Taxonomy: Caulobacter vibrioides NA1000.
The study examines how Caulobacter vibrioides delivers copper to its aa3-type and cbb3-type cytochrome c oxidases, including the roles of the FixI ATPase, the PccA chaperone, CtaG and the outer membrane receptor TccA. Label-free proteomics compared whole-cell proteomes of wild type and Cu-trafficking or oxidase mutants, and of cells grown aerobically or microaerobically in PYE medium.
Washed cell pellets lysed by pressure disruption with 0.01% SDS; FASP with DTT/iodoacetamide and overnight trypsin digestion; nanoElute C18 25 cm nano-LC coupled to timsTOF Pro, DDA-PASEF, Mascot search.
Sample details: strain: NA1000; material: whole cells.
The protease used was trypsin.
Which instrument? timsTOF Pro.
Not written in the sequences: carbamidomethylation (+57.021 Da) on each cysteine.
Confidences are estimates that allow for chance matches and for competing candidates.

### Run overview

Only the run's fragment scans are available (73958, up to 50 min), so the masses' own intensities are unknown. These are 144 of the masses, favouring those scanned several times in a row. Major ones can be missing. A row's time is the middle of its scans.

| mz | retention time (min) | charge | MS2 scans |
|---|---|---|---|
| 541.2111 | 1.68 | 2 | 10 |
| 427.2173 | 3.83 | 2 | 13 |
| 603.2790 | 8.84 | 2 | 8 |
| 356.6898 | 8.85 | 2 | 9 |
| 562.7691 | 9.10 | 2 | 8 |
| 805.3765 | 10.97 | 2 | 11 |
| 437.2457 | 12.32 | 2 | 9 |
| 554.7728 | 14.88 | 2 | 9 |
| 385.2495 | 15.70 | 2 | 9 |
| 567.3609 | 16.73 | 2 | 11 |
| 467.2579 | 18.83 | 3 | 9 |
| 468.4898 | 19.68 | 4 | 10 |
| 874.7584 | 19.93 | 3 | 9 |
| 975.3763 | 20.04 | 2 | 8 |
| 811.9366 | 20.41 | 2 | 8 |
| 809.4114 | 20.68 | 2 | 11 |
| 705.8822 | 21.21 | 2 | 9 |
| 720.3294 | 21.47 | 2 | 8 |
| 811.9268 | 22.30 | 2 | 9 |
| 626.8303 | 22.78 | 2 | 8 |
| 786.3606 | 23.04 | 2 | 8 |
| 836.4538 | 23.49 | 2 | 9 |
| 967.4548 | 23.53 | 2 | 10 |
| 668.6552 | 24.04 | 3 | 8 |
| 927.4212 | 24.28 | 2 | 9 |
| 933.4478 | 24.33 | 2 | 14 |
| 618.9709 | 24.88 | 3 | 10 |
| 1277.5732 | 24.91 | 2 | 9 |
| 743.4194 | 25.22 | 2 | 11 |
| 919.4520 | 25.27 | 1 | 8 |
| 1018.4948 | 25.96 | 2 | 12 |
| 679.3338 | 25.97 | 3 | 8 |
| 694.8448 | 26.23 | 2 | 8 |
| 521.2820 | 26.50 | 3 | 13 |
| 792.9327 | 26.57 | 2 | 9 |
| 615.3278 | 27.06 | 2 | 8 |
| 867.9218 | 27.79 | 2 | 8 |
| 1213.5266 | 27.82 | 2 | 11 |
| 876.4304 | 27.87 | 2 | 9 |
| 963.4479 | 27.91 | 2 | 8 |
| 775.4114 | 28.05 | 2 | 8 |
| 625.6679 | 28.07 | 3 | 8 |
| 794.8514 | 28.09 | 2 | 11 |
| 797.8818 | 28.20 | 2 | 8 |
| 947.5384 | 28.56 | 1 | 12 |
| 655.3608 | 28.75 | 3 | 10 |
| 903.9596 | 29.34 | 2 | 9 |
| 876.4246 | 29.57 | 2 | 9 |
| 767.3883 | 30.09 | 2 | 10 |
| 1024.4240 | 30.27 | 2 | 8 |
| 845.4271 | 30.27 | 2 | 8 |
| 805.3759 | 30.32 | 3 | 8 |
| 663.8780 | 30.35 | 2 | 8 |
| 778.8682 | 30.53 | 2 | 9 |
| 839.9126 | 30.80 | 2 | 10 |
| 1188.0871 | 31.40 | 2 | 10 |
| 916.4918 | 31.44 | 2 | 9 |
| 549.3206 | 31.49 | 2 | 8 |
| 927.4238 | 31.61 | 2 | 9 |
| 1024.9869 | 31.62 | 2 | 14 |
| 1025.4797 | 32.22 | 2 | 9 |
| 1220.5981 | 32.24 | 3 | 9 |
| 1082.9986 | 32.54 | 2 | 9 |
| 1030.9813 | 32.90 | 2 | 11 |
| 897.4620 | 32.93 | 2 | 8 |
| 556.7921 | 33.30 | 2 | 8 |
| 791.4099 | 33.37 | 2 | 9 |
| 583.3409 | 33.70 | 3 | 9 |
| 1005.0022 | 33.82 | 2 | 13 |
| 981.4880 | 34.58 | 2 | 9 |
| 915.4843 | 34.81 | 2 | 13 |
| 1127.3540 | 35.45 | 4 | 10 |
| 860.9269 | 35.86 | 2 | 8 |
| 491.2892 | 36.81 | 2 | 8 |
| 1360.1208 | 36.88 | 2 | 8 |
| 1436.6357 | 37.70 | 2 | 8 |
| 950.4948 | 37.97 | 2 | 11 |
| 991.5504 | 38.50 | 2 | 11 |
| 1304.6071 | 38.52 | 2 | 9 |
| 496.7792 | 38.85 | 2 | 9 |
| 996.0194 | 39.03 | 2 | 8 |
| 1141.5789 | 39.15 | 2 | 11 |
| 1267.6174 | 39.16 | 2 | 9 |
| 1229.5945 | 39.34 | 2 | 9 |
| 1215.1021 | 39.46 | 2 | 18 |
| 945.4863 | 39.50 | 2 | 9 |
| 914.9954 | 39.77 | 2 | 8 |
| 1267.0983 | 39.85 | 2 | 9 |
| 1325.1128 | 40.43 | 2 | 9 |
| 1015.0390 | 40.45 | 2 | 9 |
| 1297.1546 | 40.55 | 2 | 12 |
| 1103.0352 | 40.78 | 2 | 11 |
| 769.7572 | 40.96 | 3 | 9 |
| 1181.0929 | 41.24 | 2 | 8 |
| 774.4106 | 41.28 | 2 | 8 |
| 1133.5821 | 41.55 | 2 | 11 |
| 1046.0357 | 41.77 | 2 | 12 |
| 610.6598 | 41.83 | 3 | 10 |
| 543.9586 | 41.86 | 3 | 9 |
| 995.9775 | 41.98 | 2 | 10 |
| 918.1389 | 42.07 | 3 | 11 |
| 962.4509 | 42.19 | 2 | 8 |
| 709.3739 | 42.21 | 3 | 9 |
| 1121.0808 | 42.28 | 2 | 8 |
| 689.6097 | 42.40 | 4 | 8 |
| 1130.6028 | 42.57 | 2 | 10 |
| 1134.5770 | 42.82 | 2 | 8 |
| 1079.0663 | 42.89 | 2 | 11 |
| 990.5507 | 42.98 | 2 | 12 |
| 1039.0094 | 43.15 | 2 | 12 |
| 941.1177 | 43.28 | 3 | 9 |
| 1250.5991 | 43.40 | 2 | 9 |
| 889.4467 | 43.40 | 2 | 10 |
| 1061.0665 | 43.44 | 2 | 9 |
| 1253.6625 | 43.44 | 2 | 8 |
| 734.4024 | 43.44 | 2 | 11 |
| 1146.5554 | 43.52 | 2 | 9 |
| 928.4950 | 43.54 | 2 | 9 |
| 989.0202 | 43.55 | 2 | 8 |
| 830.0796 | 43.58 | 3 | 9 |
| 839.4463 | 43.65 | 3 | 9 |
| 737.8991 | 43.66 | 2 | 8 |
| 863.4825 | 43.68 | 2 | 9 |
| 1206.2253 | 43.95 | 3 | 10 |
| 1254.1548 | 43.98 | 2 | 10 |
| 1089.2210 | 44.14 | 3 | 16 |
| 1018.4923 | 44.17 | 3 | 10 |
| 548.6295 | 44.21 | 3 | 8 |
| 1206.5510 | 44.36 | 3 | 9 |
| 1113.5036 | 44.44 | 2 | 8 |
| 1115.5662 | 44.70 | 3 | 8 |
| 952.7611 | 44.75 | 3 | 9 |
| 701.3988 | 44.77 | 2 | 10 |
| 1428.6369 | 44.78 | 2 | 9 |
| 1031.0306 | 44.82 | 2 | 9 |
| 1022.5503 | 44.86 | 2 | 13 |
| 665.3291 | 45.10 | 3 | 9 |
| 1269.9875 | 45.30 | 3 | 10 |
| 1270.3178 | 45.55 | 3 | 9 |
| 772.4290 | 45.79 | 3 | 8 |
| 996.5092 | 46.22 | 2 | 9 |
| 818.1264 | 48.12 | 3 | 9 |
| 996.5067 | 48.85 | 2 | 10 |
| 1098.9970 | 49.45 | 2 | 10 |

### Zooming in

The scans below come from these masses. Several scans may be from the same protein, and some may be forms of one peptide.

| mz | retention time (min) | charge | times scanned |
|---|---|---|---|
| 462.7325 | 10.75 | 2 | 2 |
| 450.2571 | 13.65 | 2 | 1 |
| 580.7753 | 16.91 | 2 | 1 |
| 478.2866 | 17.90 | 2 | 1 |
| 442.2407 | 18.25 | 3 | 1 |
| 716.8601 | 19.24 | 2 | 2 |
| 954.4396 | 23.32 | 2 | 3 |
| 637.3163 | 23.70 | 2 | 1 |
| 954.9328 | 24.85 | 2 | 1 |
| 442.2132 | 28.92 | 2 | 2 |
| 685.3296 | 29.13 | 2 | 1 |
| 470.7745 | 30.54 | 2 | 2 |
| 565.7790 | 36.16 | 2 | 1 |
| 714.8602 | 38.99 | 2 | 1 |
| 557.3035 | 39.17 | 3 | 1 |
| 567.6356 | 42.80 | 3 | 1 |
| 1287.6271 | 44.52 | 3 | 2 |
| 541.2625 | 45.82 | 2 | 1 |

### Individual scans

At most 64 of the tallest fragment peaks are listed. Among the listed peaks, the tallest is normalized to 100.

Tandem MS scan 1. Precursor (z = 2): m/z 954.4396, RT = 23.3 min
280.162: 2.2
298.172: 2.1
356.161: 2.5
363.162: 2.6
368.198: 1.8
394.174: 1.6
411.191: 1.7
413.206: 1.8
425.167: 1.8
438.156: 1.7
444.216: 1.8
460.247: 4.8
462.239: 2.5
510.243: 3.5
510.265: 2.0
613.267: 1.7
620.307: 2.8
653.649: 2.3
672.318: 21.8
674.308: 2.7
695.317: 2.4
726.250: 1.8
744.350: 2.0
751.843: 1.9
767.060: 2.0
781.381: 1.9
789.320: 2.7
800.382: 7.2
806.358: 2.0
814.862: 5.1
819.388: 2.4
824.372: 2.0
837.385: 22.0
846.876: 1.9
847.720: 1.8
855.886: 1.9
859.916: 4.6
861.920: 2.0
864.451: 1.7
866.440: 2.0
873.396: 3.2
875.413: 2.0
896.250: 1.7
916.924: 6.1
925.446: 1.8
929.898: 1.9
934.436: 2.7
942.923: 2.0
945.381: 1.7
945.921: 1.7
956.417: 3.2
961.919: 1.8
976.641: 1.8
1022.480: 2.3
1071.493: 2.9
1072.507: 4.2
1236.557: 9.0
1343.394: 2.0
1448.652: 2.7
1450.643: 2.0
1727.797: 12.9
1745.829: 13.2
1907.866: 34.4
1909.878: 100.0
Proposed sequence: SNGALHDAAPSSQPDPTVSG
Est. probability: 90%
Also possible: none in contention
From: Ribonuclease P protein component (rnpA, B8H1E9)
Annotated peaks: 1907.866 is parent, 837.385 is b9, 672.318 is y7, 1745.829 is b18, 1727.797 is b18-H2O, 1236.557 is b13, 800.382 is y8, 916.924 is b19²⁺, 814.862 is b17-H2O²⁺, 460.247 is y5, 873.396 is b18²⁺, 956.417 is y10-H2O, 1071.493 is y11, 934.436 is b10, 1448.652 is b15, 819.388 is b9-H2O, 695.317 is b7, 411.191 is PDPT internal, 945.921 is parent-NH3²⁺

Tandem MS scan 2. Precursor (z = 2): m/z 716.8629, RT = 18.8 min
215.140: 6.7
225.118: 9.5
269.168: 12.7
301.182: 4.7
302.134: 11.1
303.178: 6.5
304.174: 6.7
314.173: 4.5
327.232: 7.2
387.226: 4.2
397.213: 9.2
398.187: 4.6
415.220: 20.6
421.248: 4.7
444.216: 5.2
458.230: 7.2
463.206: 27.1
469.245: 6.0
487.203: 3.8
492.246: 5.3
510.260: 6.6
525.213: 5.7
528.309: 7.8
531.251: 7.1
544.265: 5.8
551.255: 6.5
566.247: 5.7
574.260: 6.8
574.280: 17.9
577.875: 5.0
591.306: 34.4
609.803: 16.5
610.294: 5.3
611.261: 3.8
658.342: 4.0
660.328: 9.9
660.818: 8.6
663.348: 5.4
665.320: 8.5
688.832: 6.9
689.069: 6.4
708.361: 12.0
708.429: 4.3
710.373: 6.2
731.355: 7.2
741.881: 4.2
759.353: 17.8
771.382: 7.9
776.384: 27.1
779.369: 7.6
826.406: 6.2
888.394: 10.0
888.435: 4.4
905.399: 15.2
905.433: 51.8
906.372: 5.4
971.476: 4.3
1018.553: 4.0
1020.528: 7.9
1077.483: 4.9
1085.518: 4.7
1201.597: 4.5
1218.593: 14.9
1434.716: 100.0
Proposed sequence: LTAEIENAKCQR
Est. probability: 99%
Also possible: none in contention
Annotated peaks: 905.433 is y7, 591.306 is y4, 463.206 is y3, 776.384 is y6, 415.220 is b4, 574.280 is y9²⁺, 759.353 is y6-NH3, 609.803 is y10²⁺, 1218.593 is y10, 708.361 is parent-NH3²⁺, 302.134 is TAE internal, 888.394 is y7-NH3, 660.328 is y11²⁺, 397.213 is b4-H2O, 771.382 is b7, 528.309 is b5, 215.140 is b2, 303.178 is y2, 444.216 is y7-H2O²⁺, 314.173 is AEI internal, 387.226 is a4

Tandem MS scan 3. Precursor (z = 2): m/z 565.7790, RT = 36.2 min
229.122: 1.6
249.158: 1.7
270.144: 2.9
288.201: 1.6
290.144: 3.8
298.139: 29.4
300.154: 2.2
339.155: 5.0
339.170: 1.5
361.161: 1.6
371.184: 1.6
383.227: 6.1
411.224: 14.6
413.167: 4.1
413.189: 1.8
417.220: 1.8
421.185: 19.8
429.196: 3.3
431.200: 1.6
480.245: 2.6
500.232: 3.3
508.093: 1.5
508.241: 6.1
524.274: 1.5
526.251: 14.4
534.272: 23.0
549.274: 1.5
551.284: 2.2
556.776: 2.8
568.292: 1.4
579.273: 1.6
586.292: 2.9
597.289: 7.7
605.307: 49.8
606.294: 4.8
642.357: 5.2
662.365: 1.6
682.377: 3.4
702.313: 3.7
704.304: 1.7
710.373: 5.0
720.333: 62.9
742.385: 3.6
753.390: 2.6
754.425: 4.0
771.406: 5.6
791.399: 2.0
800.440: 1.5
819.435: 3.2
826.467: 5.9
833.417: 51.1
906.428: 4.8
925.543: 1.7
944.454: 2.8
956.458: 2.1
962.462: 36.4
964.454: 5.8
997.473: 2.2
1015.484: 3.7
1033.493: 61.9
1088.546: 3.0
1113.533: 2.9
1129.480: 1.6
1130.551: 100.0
Proposed sequence: PAELDALMDR
Est. probability: 99%
Also possible: none in contention
From: Glycine cleavage system H protein (gcvH, B8H4V5)
Annotated peaks: 1130.551 is parent, 720.333 is y6, 1033.493 is y9, 833.417 is y7, 605.307 is y5, 962.462 is y8, 298.139 is b3, 534.272 is y4, 421.185 is y3, 411.224 is b4, 526.251 is b5, 597.289 is b6, 383.227 is a4, 508.241 is b5-H2O, 710.373 is b7, 290.144 is y2, 1015.484 is y9-H2O, 682.377 is a7, 429.196 is AELD internal, 270.144 is a3, 556.776 is parent-H2O²⁺, 944.454 is y8-H2O, 300.154 is LDA internal, 417.220 is y7²⁺, 579.273 is b6-H2O

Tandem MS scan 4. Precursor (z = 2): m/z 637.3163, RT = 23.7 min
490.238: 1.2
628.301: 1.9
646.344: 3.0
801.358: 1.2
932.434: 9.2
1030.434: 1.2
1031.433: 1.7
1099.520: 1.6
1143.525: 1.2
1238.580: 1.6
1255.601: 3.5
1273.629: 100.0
Proposed sequence: LLDNGDRWER
Est. probability: 90%
Also possible: none in contention
From: NADH-quinone oxidoreductase subunit I (nuoI, Q9A6Y4)
Annotated peaks: 1273.629 is parent, 932.434 is y7, 646.344 is y4, 628.301 is b6, 1099.520 is b9, 1143.525 is y9-NH3, 490.238 is y3, 801.358 is y6-NH3, 1030.434 is y8-NH3

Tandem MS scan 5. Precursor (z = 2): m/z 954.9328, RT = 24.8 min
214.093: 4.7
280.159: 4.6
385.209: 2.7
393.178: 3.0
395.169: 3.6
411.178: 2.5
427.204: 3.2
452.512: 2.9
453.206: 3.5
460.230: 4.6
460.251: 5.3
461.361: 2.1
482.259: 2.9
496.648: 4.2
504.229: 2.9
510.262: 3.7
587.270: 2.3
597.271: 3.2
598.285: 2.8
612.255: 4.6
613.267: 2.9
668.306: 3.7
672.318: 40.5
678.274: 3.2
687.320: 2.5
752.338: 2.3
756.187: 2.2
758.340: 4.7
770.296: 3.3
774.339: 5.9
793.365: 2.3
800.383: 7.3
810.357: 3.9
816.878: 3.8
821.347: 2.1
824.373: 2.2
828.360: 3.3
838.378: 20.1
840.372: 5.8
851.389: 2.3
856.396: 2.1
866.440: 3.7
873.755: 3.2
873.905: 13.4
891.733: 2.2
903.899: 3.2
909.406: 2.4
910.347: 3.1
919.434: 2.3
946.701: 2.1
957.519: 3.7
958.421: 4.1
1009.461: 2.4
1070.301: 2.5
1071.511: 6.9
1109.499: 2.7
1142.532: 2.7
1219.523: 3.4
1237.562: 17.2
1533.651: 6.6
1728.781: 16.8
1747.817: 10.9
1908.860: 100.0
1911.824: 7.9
Relative to scan 1, this peptide measures about 0.99 Da heavier. The peaks in common include scan 1's y5, y7, y8 and y11. Shifted by that mass, divided by the ion's charge: that scan's b9 to 838.378, b13 to 1237.562, b18²⁺ to 873.905.
Proposed sequence: SN[Deamidated]GALHDAAPSSQPDPTVSG
Est. probability: 80%
Also possible: none in contention
From: Ribonuclease P protein component (rnpA, B8H1E9), if the peptide is right
Annotated peaks: 1908.860 is parent, 672.318 is y7, 838.378 is b9, 1237.562 is b13, 1728.781 is b18-H2O, 873.905 is b18²⁺, 800.383 is y8, 1071.511 is y11, 460.251 is y5, 816.878 is y17-NH3²⁺, 510.262 is PDPTV internal, 395.169 is HDAA internal, 1219.523 is b13-H2O, 385.209 is PTVS internal, 1109.499 is b12, 1142.532 is y12, 824.373 is b17²⁺, 821.347 is b9-NH3

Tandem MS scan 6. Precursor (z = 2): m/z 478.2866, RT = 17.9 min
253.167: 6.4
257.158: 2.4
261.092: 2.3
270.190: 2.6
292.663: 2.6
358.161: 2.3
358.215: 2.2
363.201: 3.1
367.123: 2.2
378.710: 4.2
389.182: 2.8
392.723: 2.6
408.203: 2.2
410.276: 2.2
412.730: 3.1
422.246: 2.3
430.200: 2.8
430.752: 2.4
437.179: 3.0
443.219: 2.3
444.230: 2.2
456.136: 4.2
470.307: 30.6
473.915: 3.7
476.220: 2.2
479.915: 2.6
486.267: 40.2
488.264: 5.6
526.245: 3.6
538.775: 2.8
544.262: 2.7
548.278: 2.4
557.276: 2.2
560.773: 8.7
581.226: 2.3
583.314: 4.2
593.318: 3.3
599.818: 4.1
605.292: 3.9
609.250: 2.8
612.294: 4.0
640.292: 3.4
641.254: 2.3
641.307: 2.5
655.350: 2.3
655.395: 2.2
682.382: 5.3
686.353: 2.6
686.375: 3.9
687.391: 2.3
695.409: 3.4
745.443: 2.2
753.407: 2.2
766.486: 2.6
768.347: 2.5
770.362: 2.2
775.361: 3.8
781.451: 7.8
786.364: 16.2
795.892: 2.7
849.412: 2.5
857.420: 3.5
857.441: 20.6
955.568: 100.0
Proposed sequence: LRTDPVVR
Est. probability: 95%
Also possible: none in contention
From: cytochrome-c oxidase (ccoN, A0A0H3C9F7)
Annotated peaks: 486.267 is b4, 470.307 is y4, 781.451 is b7, 253.167 is b2-NH3, 682.382 is b6, 583.314 is b5, 686.375 is y6, 270.190 is b2, 257.158 is y2-NH3

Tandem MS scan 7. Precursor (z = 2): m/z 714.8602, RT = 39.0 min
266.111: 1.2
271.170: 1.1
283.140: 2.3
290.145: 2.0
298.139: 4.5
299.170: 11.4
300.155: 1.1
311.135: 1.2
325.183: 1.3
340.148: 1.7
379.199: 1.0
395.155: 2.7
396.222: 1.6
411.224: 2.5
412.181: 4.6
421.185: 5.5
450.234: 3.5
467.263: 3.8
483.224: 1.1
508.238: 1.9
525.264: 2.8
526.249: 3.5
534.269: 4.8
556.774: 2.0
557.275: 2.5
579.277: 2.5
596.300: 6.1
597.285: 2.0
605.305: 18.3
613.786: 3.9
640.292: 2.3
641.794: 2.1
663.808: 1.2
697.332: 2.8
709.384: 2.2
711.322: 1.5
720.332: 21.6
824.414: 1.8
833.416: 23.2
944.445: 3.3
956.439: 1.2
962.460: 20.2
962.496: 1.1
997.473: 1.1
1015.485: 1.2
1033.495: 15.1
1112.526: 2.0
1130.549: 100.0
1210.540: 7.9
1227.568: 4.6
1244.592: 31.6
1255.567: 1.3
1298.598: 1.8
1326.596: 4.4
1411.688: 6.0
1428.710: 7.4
Compared with scan 3, this peptide measures about 298.16 Da heavier. Recurring here: that scan's y2, y3, y4, y5, y6, y7, y8 and y9. Moved by the same mass: that scan's b3 to 596.300 (b6 here), b4 to 709.384 (b7 here), b5 to 824.414 (b8 here).
Proposed sequence: LANPAELDALMDR
Est. probability: 99%
Also possible: none in contention
From: Glycine cleavage system H protein (gcvH, B8H4V5)
Annotated peaks: 1130.549 is y10, 1244.592 is y11, 833.416 is y7, 720.332 is y6, 962.460 is y8, 605.305 is y5, 1033.495 is y9, 299.170 is b3, 1428.710 is parent, 596.300 is b6, 421.185 is y3, 534.269 is y4, 412.181 is NPAE internal, 1227.568 is y11-NH3, 298.139 is PAE internal, 467.263 is b5, 450.234 is b5-NH3, 526.249 is PAELD internal, 944.445 is y8-H2O, 557.275 is y10-H2O²⁺+i, 411.224 is PAEL internal, 579.277 is b6-NH3, 283.140 is ANP internal, 709.384 is b7, 597.285 is PAELDA internal, 556.774 is y10-H2O²⁺, 290.145 is y2, 1298.598 is y12-NH3, 824.414 is b8, 396.222 is b4, 1015.485 is y9-H2O, 300.155 is LDA internal, 379.199 is b4-NH3

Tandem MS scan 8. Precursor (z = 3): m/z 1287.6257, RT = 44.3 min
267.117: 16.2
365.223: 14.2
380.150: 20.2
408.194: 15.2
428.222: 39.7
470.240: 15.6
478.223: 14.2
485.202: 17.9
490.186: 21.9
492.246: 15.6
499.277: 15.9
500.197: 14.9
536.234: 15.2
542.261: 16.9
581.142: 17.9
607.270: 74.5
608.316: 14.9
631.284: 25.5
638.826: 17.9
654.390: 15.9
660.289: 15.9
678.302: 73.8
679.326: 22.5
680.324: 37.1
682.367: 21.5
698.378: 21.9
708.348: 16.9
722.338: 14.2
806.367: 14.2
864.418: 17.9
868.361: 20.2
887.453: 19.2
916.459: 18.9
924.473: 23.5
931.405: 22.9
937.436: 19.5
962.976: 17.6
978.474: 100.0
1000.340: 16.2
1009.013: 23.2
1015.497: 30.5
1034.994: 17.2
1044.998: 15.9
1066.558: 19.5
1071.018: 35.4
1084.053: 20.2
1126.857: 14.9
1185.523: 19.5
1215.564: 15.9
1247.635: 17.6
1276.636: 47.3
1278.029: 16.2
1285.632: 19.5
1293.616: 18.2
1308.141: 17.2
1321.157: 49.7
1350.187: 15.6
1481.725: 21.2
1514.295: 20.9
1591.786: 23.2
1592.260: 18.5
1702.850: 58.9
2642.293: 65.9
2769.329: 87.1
Proposed sequence: AASDVYAPVSGEVIEGNGELAGAPETVNALPESGGWFAK at M+1
Est. probability: 40%
Also possible: AASDVYAPVSGEVIEGN[Deamidated]GELAGAPETVNALPESGGWFAK - 15%
A deamidated peptide is hard to tell from a heavier isotope of the unmodified one.
From: Glycine cleavage system H protein (gcvH, B8H4V5), if the peptide is right
Annotated peaks for the leading candidate: 978.474 is y9, 2769.329 is b29, 607.270 is b6, 678.302 is b7, 1702.850 is y16, 1276.636 is y12, 1591.786 is y32²⁺, 887.453 is y17²⁺, 638.826 is y12²⁺, 660.289 is b7-H2O, 608.316 is y5, 365.223 is y3

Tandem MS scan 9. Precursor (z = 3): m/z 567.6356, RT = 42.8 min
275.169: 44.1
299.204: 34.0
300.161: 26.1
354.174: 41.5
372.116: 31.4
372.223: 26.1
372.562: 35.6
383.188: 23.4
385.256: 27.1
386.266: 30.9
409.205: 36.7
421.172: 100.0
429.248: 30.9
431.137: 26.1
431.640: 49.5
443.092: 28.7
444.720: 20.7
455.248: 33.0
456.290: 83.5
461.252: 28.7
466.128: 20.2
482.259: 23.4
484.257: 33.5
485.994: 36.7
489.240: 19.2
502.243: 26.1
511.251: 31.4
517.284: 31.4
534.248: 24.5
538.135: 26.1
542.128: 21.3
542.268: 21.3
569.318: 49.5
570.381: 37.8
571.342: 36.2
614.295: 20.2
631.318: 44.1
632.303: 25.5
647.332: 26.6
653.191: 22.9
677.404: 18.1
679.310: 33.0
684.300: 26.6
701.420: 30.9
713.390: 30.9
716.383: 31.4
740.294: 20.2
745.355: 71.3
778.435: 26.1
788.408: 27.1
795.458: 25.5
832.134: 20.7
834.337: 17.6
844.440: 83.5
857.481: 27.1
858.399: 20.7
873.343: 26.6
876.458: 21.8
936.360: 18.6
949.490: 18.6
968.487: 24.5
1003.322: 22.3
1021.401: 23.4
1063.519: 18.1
Proposed sequence: AAYDIPLIVNMQPAGK
Est. probability: 90%
Also possible: none in contention
From: D-xylonate dehydratase (xylD, Q9A9Z2)
Annotated peaks: 421.172 is b4, 844.440 is y8, 745.355 is y7, 275.169 is y3, 631.318 is b6, 354.174 is QPAG internal, 857.481 is b8, 372.223 is y4, 534.248 is b5, 614.295 is y6-NH3

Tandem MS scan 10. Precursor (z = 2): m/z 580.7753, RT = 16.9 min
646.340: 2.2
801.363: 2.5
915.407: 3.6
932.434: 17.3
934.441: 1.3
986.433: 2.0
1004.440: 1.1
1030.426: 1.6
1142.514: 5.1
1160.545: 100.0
Against scan 4, this peptide measures about 113.08 Da lighter. Shared peaks include scan 4's y4 and y7. Shifted by that mass: that scan's b9 to 986.433 (b8 here).
Proposed sequence: LDNGDRWER
Est. probability: 90%
Also possible: none in contention
From: NADH-quinone oxidoreductase subunit I (nuoI, Q9A6Y4)
Annotated peaks: 1160.545 is parent, 932.434 is y7, 915.407 is y7-NH3, 801.363 is y6-NH3, 646.340 is y4, 986.433 is b8, 1030.426 is y8-NH3

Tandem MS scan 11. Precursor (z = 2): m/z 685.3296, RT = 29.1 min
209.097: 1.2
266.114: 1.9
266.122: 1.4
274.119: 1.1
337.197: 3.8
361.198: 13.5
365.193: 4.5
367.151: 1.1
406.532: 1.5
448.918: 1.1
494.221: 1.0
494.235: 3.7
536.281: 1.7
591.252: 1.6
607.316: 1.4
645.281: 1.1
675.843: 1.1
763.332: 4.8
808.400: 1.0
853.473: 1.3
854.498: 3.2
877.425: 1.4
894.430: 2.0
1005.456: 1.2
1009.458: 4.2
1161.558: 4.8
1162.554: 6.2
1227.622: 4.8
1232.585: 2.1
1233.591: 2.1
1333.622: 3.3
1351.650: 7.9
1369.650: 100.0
Proposed sequence: HAGVEITADDWR
Est. probability: 99%
Also possible: none in contention
From: D-xylonate dehydratase (xylD, Q9A9Z2)
Annotated peaks: 1369.650 is parent, 361.198 is y2, 1162.554 is y10+i, 1161.558 is y10, 763.332 is y6, 365.193 is b4, 1009.458 is b10, 337.197 is a4, 494.235 is b5, 1233.591 is y11+i, 1232.585 is y11, 894.430 is b9, 591.252 is y4, 607.316 is b6, 266.122 is b3, 1005.456 is y8

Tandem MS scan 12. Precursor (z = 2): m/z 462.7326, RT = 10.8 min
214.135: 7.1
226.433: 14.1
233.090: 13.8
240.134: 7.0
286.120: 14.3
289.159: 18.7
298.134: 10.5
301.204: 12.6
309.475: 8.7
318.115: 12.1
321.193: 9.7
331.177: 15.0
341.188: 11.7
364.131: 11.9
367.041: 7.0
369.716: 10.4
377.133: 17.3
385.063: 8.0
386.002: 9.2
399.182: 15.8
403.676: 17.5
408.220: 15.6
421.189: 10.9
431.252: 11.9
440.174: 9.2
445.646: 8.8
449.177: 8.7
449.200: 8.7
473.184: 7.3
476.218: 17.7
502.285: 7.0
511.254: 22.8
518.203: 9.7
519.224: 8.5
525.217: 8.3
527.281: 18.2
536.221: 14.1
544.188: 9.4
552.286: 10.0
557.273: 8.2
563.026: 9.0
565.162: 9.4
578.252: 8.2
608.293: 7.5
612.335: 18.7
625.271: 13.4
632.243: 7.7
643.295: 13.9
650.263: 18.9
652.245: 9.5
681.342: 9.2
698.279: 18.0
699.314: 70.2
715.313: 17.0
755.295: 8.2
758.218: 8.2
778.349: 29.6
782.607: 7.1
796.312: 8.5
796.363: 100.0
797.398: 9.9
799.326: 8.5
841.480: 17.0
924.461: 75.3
Proposed sequence: KPGMYSNK
Est. probability: 98%
Also possible: none in contention
From: cytochrome-c oxidase (ccoN, A0A0H3C9F7)
Annotated peaks: 796.363 is y7, 924.461 is parent, 699.314 is y6, 778.349 is b7, 511.254 is y4, 650.263 is PGMYSN internal, 286.120 is PGM internal, 536.221 is PGMYS internal, 625.271 is y5-NH3

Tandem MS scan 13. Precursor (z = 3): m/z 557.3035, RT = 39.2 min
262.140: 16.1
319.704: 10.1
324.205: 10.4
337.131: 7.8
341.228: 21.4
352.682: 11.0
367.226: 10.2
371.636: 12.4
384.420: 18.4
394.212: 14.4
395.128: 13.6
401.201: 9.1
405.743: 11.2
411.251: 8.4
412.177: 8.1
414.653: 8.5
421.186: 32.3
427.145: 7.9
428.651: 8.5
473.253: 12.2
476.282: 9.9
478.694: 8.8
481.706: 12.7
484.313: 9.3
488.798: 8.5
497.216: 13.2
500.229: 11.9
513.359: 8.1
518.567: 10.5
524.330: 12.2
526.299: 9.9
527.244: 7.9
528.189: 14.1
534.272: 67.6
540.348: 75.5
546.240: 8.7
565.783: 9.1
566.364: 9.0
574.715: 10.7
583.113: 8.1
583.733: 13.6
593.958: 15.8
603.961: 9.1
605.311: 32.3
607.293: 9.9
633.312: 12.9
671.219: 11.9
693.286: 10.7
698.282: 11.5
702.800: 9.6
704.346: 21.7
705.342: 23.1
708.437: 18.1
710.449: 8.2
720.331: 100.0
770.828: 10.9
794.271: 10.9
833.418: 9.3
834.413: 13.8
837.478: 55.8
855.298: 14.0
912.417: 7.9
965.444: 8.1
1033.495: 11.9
Against scan 7, this peptide measures about 241.18 Da heavier. Shared peaks include scan 7's y3, y4, y5, y6, y7 and y9. Moved by the same mass: that scan's b3 to 540.348 (b5 here), b5 to 708.437 (b7 here), b6 to 837.478 (b8 here).
Proposed sequence: IKLANPAELDALMDR
Est. probability: 99%
Also possible: none in contention
From: Glycine cleavage system H protein (gcvH, B8H4V5)
Annotated peaks: 720.331 is y6, 540.348 is b5, 534.272 is y4, 837.478 is b8, 421.186 is y3, 605.311 is y5, 708.437 is b7, 1033.495 is y9, 833.418 is y7, 565.783 is y10²⁺

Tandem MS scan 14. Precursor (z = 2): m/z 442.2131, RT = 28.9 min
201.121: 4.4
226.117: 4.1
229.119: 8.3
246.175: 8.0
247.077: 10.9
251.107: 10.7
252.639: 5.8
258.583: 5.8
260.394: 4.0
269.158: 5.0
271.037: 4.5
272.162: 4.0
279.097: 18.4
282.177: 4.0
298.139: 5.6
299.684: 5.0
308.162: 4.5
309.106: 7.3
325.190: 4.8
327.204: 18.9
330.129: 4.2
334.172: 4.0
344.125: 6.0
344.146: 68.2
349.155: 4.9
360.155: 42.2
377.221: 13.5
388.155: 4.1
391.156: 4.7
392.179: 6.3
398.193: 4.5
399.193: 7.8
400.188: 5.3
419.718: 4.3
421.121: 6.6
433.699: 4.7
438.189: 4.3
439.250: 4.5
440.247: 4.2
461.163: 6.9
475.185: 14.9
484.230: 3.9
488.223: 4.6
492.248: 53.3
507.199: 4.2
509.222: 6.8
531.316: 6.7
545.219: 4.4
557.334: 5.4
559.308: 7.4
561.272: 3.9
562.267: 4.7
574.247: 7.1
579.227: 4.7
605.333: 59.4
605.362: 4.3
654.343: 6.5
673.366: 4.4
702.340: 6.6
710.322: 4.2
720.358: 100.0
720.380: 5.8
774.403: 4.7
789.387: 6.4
Proposed sequence: YDIDMVK
Est. probability: 98%
Also possible: none in contention
From: NADH-quinone oxidoreductase subunit I (nuoI, Q9A6Y4)
Annotated peaks: 720.358 is y6, 344.146 is DID internal, 605.333 is y5, 492.248 is y4, 360.155 is IDM internal, 279.097 is b2, 475.185 is DIDM internal, 377.221 is y3, 229.119 is DI internal, 392.179 is b3, 433.699 is parent-NH3²⁺, 201.121 is DI-CO internal

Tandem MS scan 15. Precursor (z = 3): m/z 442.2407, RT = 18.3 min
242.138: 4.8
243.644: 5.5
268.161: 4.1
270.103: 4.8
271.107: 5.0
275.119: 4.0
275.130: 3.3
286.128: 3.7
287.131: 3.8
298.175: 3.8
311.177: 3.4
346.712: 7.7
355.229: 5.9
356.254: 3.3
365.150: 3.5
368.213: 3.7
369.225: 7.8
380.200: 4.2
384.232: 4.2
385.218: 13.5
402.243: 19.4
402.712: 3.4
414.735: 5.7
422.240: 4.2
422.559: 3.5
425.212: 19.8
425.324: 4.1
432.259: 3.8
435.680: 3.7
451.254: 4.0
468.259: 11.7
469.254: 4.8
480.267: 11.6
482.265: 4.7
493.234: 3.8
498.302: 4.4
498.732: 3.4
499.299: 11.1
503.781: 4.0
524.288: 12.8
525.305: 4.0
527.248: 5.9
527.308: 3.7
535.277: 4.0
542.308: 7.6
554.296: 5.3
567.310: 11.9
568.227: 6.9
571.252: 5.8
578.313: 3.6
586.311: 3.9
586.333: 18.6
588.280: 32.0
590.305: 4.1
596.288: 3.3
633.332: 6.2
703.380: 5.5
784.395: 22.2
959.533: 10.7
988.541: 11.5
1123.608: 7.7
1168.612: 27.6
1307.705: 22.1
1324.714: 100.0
Proposed sequence: RVERPVYSYR
Est. probability: 99%
Also possible: none in contention
From: cytochrome-c oxidase (ccoN, A0A0H3C9F7)
Annotated peaks: 1324.714 is parent, 588.280 is y4, 1168.612 is y9, 784.395 is y6, 425.212 is y3, 385.218 is b3, 524.288 is b4-NH3, 369.225 is b6²⁺, 571.252 is y4-NH3, 535.277 is y8²⁺, 286.128 is y4-NH3²⁺, 311.177 is b5-NH3²⁺

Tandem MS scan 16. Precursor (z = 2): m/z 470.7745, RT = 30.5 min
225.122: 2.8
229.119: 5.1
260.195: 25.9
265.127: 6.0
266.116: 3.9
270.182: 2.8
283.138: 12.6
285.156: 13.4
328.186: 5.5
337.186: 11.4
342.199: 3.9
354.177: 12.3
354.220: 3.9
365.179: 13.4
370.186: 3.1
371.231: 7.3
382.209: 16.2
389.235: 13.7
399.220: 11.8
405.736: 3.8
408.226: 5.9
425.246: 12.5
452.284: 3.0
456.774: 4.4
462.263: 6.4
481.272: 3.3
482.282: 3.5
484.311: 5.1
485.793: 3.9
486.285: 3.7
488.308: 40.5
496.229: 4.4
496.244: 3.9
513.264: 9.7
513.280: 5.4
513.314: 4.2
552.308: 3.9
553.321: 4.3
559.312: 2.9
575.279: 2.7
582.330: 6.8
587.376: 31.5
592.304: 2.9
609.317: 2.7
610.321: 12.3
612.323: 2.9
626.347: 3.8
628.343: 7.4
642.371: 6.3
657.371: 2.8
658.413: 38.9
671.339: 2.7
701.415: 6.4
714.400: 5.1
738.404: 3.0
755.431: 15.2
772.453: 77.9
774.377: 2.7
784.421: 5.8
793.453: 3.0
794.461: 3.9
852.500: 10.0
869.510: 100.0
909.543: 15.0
Proposed sequence: LNGAPVELK
Est. probability: 55%
Also possible: none in contention
From: Alpha/beta hydrolase (B7Z12_02195, A0A258DFB1), if the peptide is right
Annotated peaks: 488.308 is y4, 260.195 is y2, 389.235 is y3, 285.156 is b3, 371.231 is y3-H2O, 462.263 is parent-NH3²⁺, 552.308 is b6

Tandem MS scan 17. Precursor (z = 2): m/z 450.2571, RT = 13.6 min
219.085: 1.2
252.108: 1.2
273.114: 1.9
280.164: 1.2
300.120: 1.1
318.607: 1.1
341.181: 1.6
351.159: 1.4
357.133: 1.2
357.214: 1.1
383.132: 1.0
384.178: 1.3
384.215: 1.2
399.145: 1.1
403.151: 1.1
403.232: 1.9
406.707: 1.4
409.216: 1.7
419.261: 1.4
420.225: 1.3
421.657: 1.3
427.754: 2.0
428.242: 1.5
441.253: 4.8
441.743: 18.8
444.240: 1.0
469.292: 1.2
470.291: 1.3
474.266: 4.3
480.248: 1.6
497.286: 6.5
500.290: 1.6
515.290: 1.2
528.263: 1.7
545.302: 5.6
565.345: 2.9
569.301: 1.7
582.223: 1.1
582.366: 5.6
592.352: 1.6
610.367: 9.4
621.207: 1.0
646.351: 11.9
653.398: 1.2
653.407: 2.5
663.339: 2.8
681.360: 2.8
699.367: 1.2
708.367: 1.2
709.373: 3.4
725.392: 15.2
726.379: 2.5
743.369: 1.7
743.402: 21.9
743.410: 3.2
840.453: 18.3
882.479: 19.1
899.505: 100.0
Proposed sequence: RPTAALDR
Est. probability: 99%
Also possible: none in contention
From: D-xylonate dehydratase (xylD, Q9A9Z2)
Annotated peaks: 899.505 is parent, 743.402 is y7, 441.743 is parent-NH3²⁺, 725.392 is b7, 646.351 is y6, 610.367 is b6, 497.286 is b5, 545.302 is y5, 441.253 is parent-H2O²⁺, 474.266 is y4, 726.379 is y7-NH3, 403.232 is y3, 409.216 is b4-NH3, 592.352 is b6-H2O, 341.181 is PTAA internal, 708.367 is b7-NH3, 357.214 is TAAL internal

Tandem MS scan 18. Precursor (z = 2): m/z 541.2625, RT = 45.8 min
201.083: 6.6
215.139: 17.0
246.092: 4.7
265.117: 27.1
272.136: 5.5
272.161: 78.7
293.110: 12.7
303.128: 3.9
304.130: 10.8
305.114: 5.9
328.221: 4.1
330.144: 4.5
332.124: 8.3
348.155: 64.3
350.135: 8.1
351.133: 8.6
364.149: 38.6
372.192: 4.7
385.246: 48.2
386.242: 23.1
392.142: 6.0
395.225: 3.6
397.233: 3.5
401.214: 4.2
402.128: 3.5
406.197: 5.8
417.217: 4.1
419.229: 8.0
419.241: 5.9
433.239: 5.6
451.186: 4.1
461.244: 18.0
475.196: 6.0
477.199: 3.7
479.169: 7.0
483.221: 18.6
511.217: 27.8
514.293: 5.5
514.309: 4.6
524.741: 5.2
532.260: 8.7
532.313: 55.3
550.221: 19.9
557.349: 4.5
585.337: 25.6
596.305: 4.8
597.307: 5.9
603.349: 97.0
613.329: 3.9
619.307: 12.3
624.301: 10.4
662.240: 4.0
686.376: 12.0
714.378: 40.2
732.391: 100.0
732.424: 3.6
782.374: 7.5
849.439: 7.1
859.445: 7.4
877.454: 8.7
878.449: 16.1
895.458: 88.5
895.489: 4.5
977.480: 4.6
Proposed sequence: DAYEAFLGT[Dehydrated]L
Est. probability: 85%
Also possible: none in contention
From: Glycine cleavage system H protein (gcvH, B8H4V5)
Annotated peaks: 732.391 is y7, 603.349 is y6, 895.458 is y8, 272.161 is y3, 348.155 is EAF internal, 532.313 is y5, 385.246 is y4, 714.378 is y7-H2O, 364.149 is AYE internal, 511.217 is YEAF internal, 585.337 is y6-H2O, 550.221 is b5, 215.139 is y2, 532.260 is parent-H2O²⁺, 877.454 is y8-H2O, 332.124 is b3-H2O, 350.135 is b3, 514.309 is y5-H2O, 330.144 is EAF-H2O internal

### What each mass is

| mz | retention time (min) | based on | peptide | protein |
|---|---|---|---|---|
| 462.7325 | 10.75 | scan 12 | KPGMYSNK | ccoN |
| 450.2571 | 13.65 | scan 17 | RPTAALDR | xylD |
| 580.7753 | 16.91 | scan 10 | LDNGDRWER | nuoI |
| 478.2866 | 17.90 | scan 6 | LRTDPVVR | ccoN |
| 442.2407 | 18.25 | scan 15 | RVERPVYSYR | ccoN |
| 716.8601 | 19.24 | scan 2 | LTAEIENAKCQR | - |
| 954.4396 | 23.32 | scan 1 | SNGALHDAAPSSQPDPTVSG | rnpA |
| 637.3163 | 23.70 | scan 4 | LLDNGDRWER | nuoI |
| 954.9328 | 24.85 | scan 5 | SN[Deamidated]GALHDAAPSSQPDPTVSG (uncertain) | rnpA, if the peptide is right |
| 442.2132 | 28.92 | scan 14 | YDIDMVK | nuoI |
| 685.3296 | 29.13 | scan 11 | HAGVEITADDWR | xylD |
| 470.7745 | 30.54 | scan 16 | LNGAPVELK (uncertain) | Alpha/beta hydrolase (A0A258DFB1), if the peptide is right |
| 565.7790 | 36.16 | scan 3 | PAELDALMDR | gcvH |
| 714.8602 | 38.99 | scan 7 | LANPAELDALMDR | gcvH |
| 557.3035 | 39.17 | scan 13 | IKLANPAELDALMDR | gcvH |
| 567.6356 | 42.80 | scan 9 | AAYDIPLIVNMQPAGK | xylD |
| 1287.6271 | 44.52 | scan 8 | AASDVYAPVSGEVIEGNGELAGAPETVNALPESGGWFAK at M+1 (only a guess) | gcvH, if the peptide is right |
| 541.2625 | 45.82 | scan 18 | DAYEAFLGT[Dehydrated]L | gcvH |

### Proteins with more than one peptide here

- Scans 3, 7, 13 and 18: 4 peptides of Glycine cleavage system H protein (gcvH, B8H4V5). These scans cover residues 97-121 of its 121 residues. Scan 8 may belong here too.
- Scans 4, 10 and 14: 3 peptides of NADH-quinone oxidoreductase subunit I (nuoI, Q9A6Y4). These scans cover residues 96-102 and 141-150 of its 163 residues.
- Scans 6, 12 and 15: 3 peptides of cytochrome-c oxidase (ccoN, A0A0H3C9F7). These scans cover residues 299-308, 371-378 and 442-449 of its 548 residues.
- Scans 9, 11 and 17: 3 peptides of D-xylonate dehydratase (xylD, Q9A9Z2). These scans cover residues 100-107 and 294-321 of its 595 residues.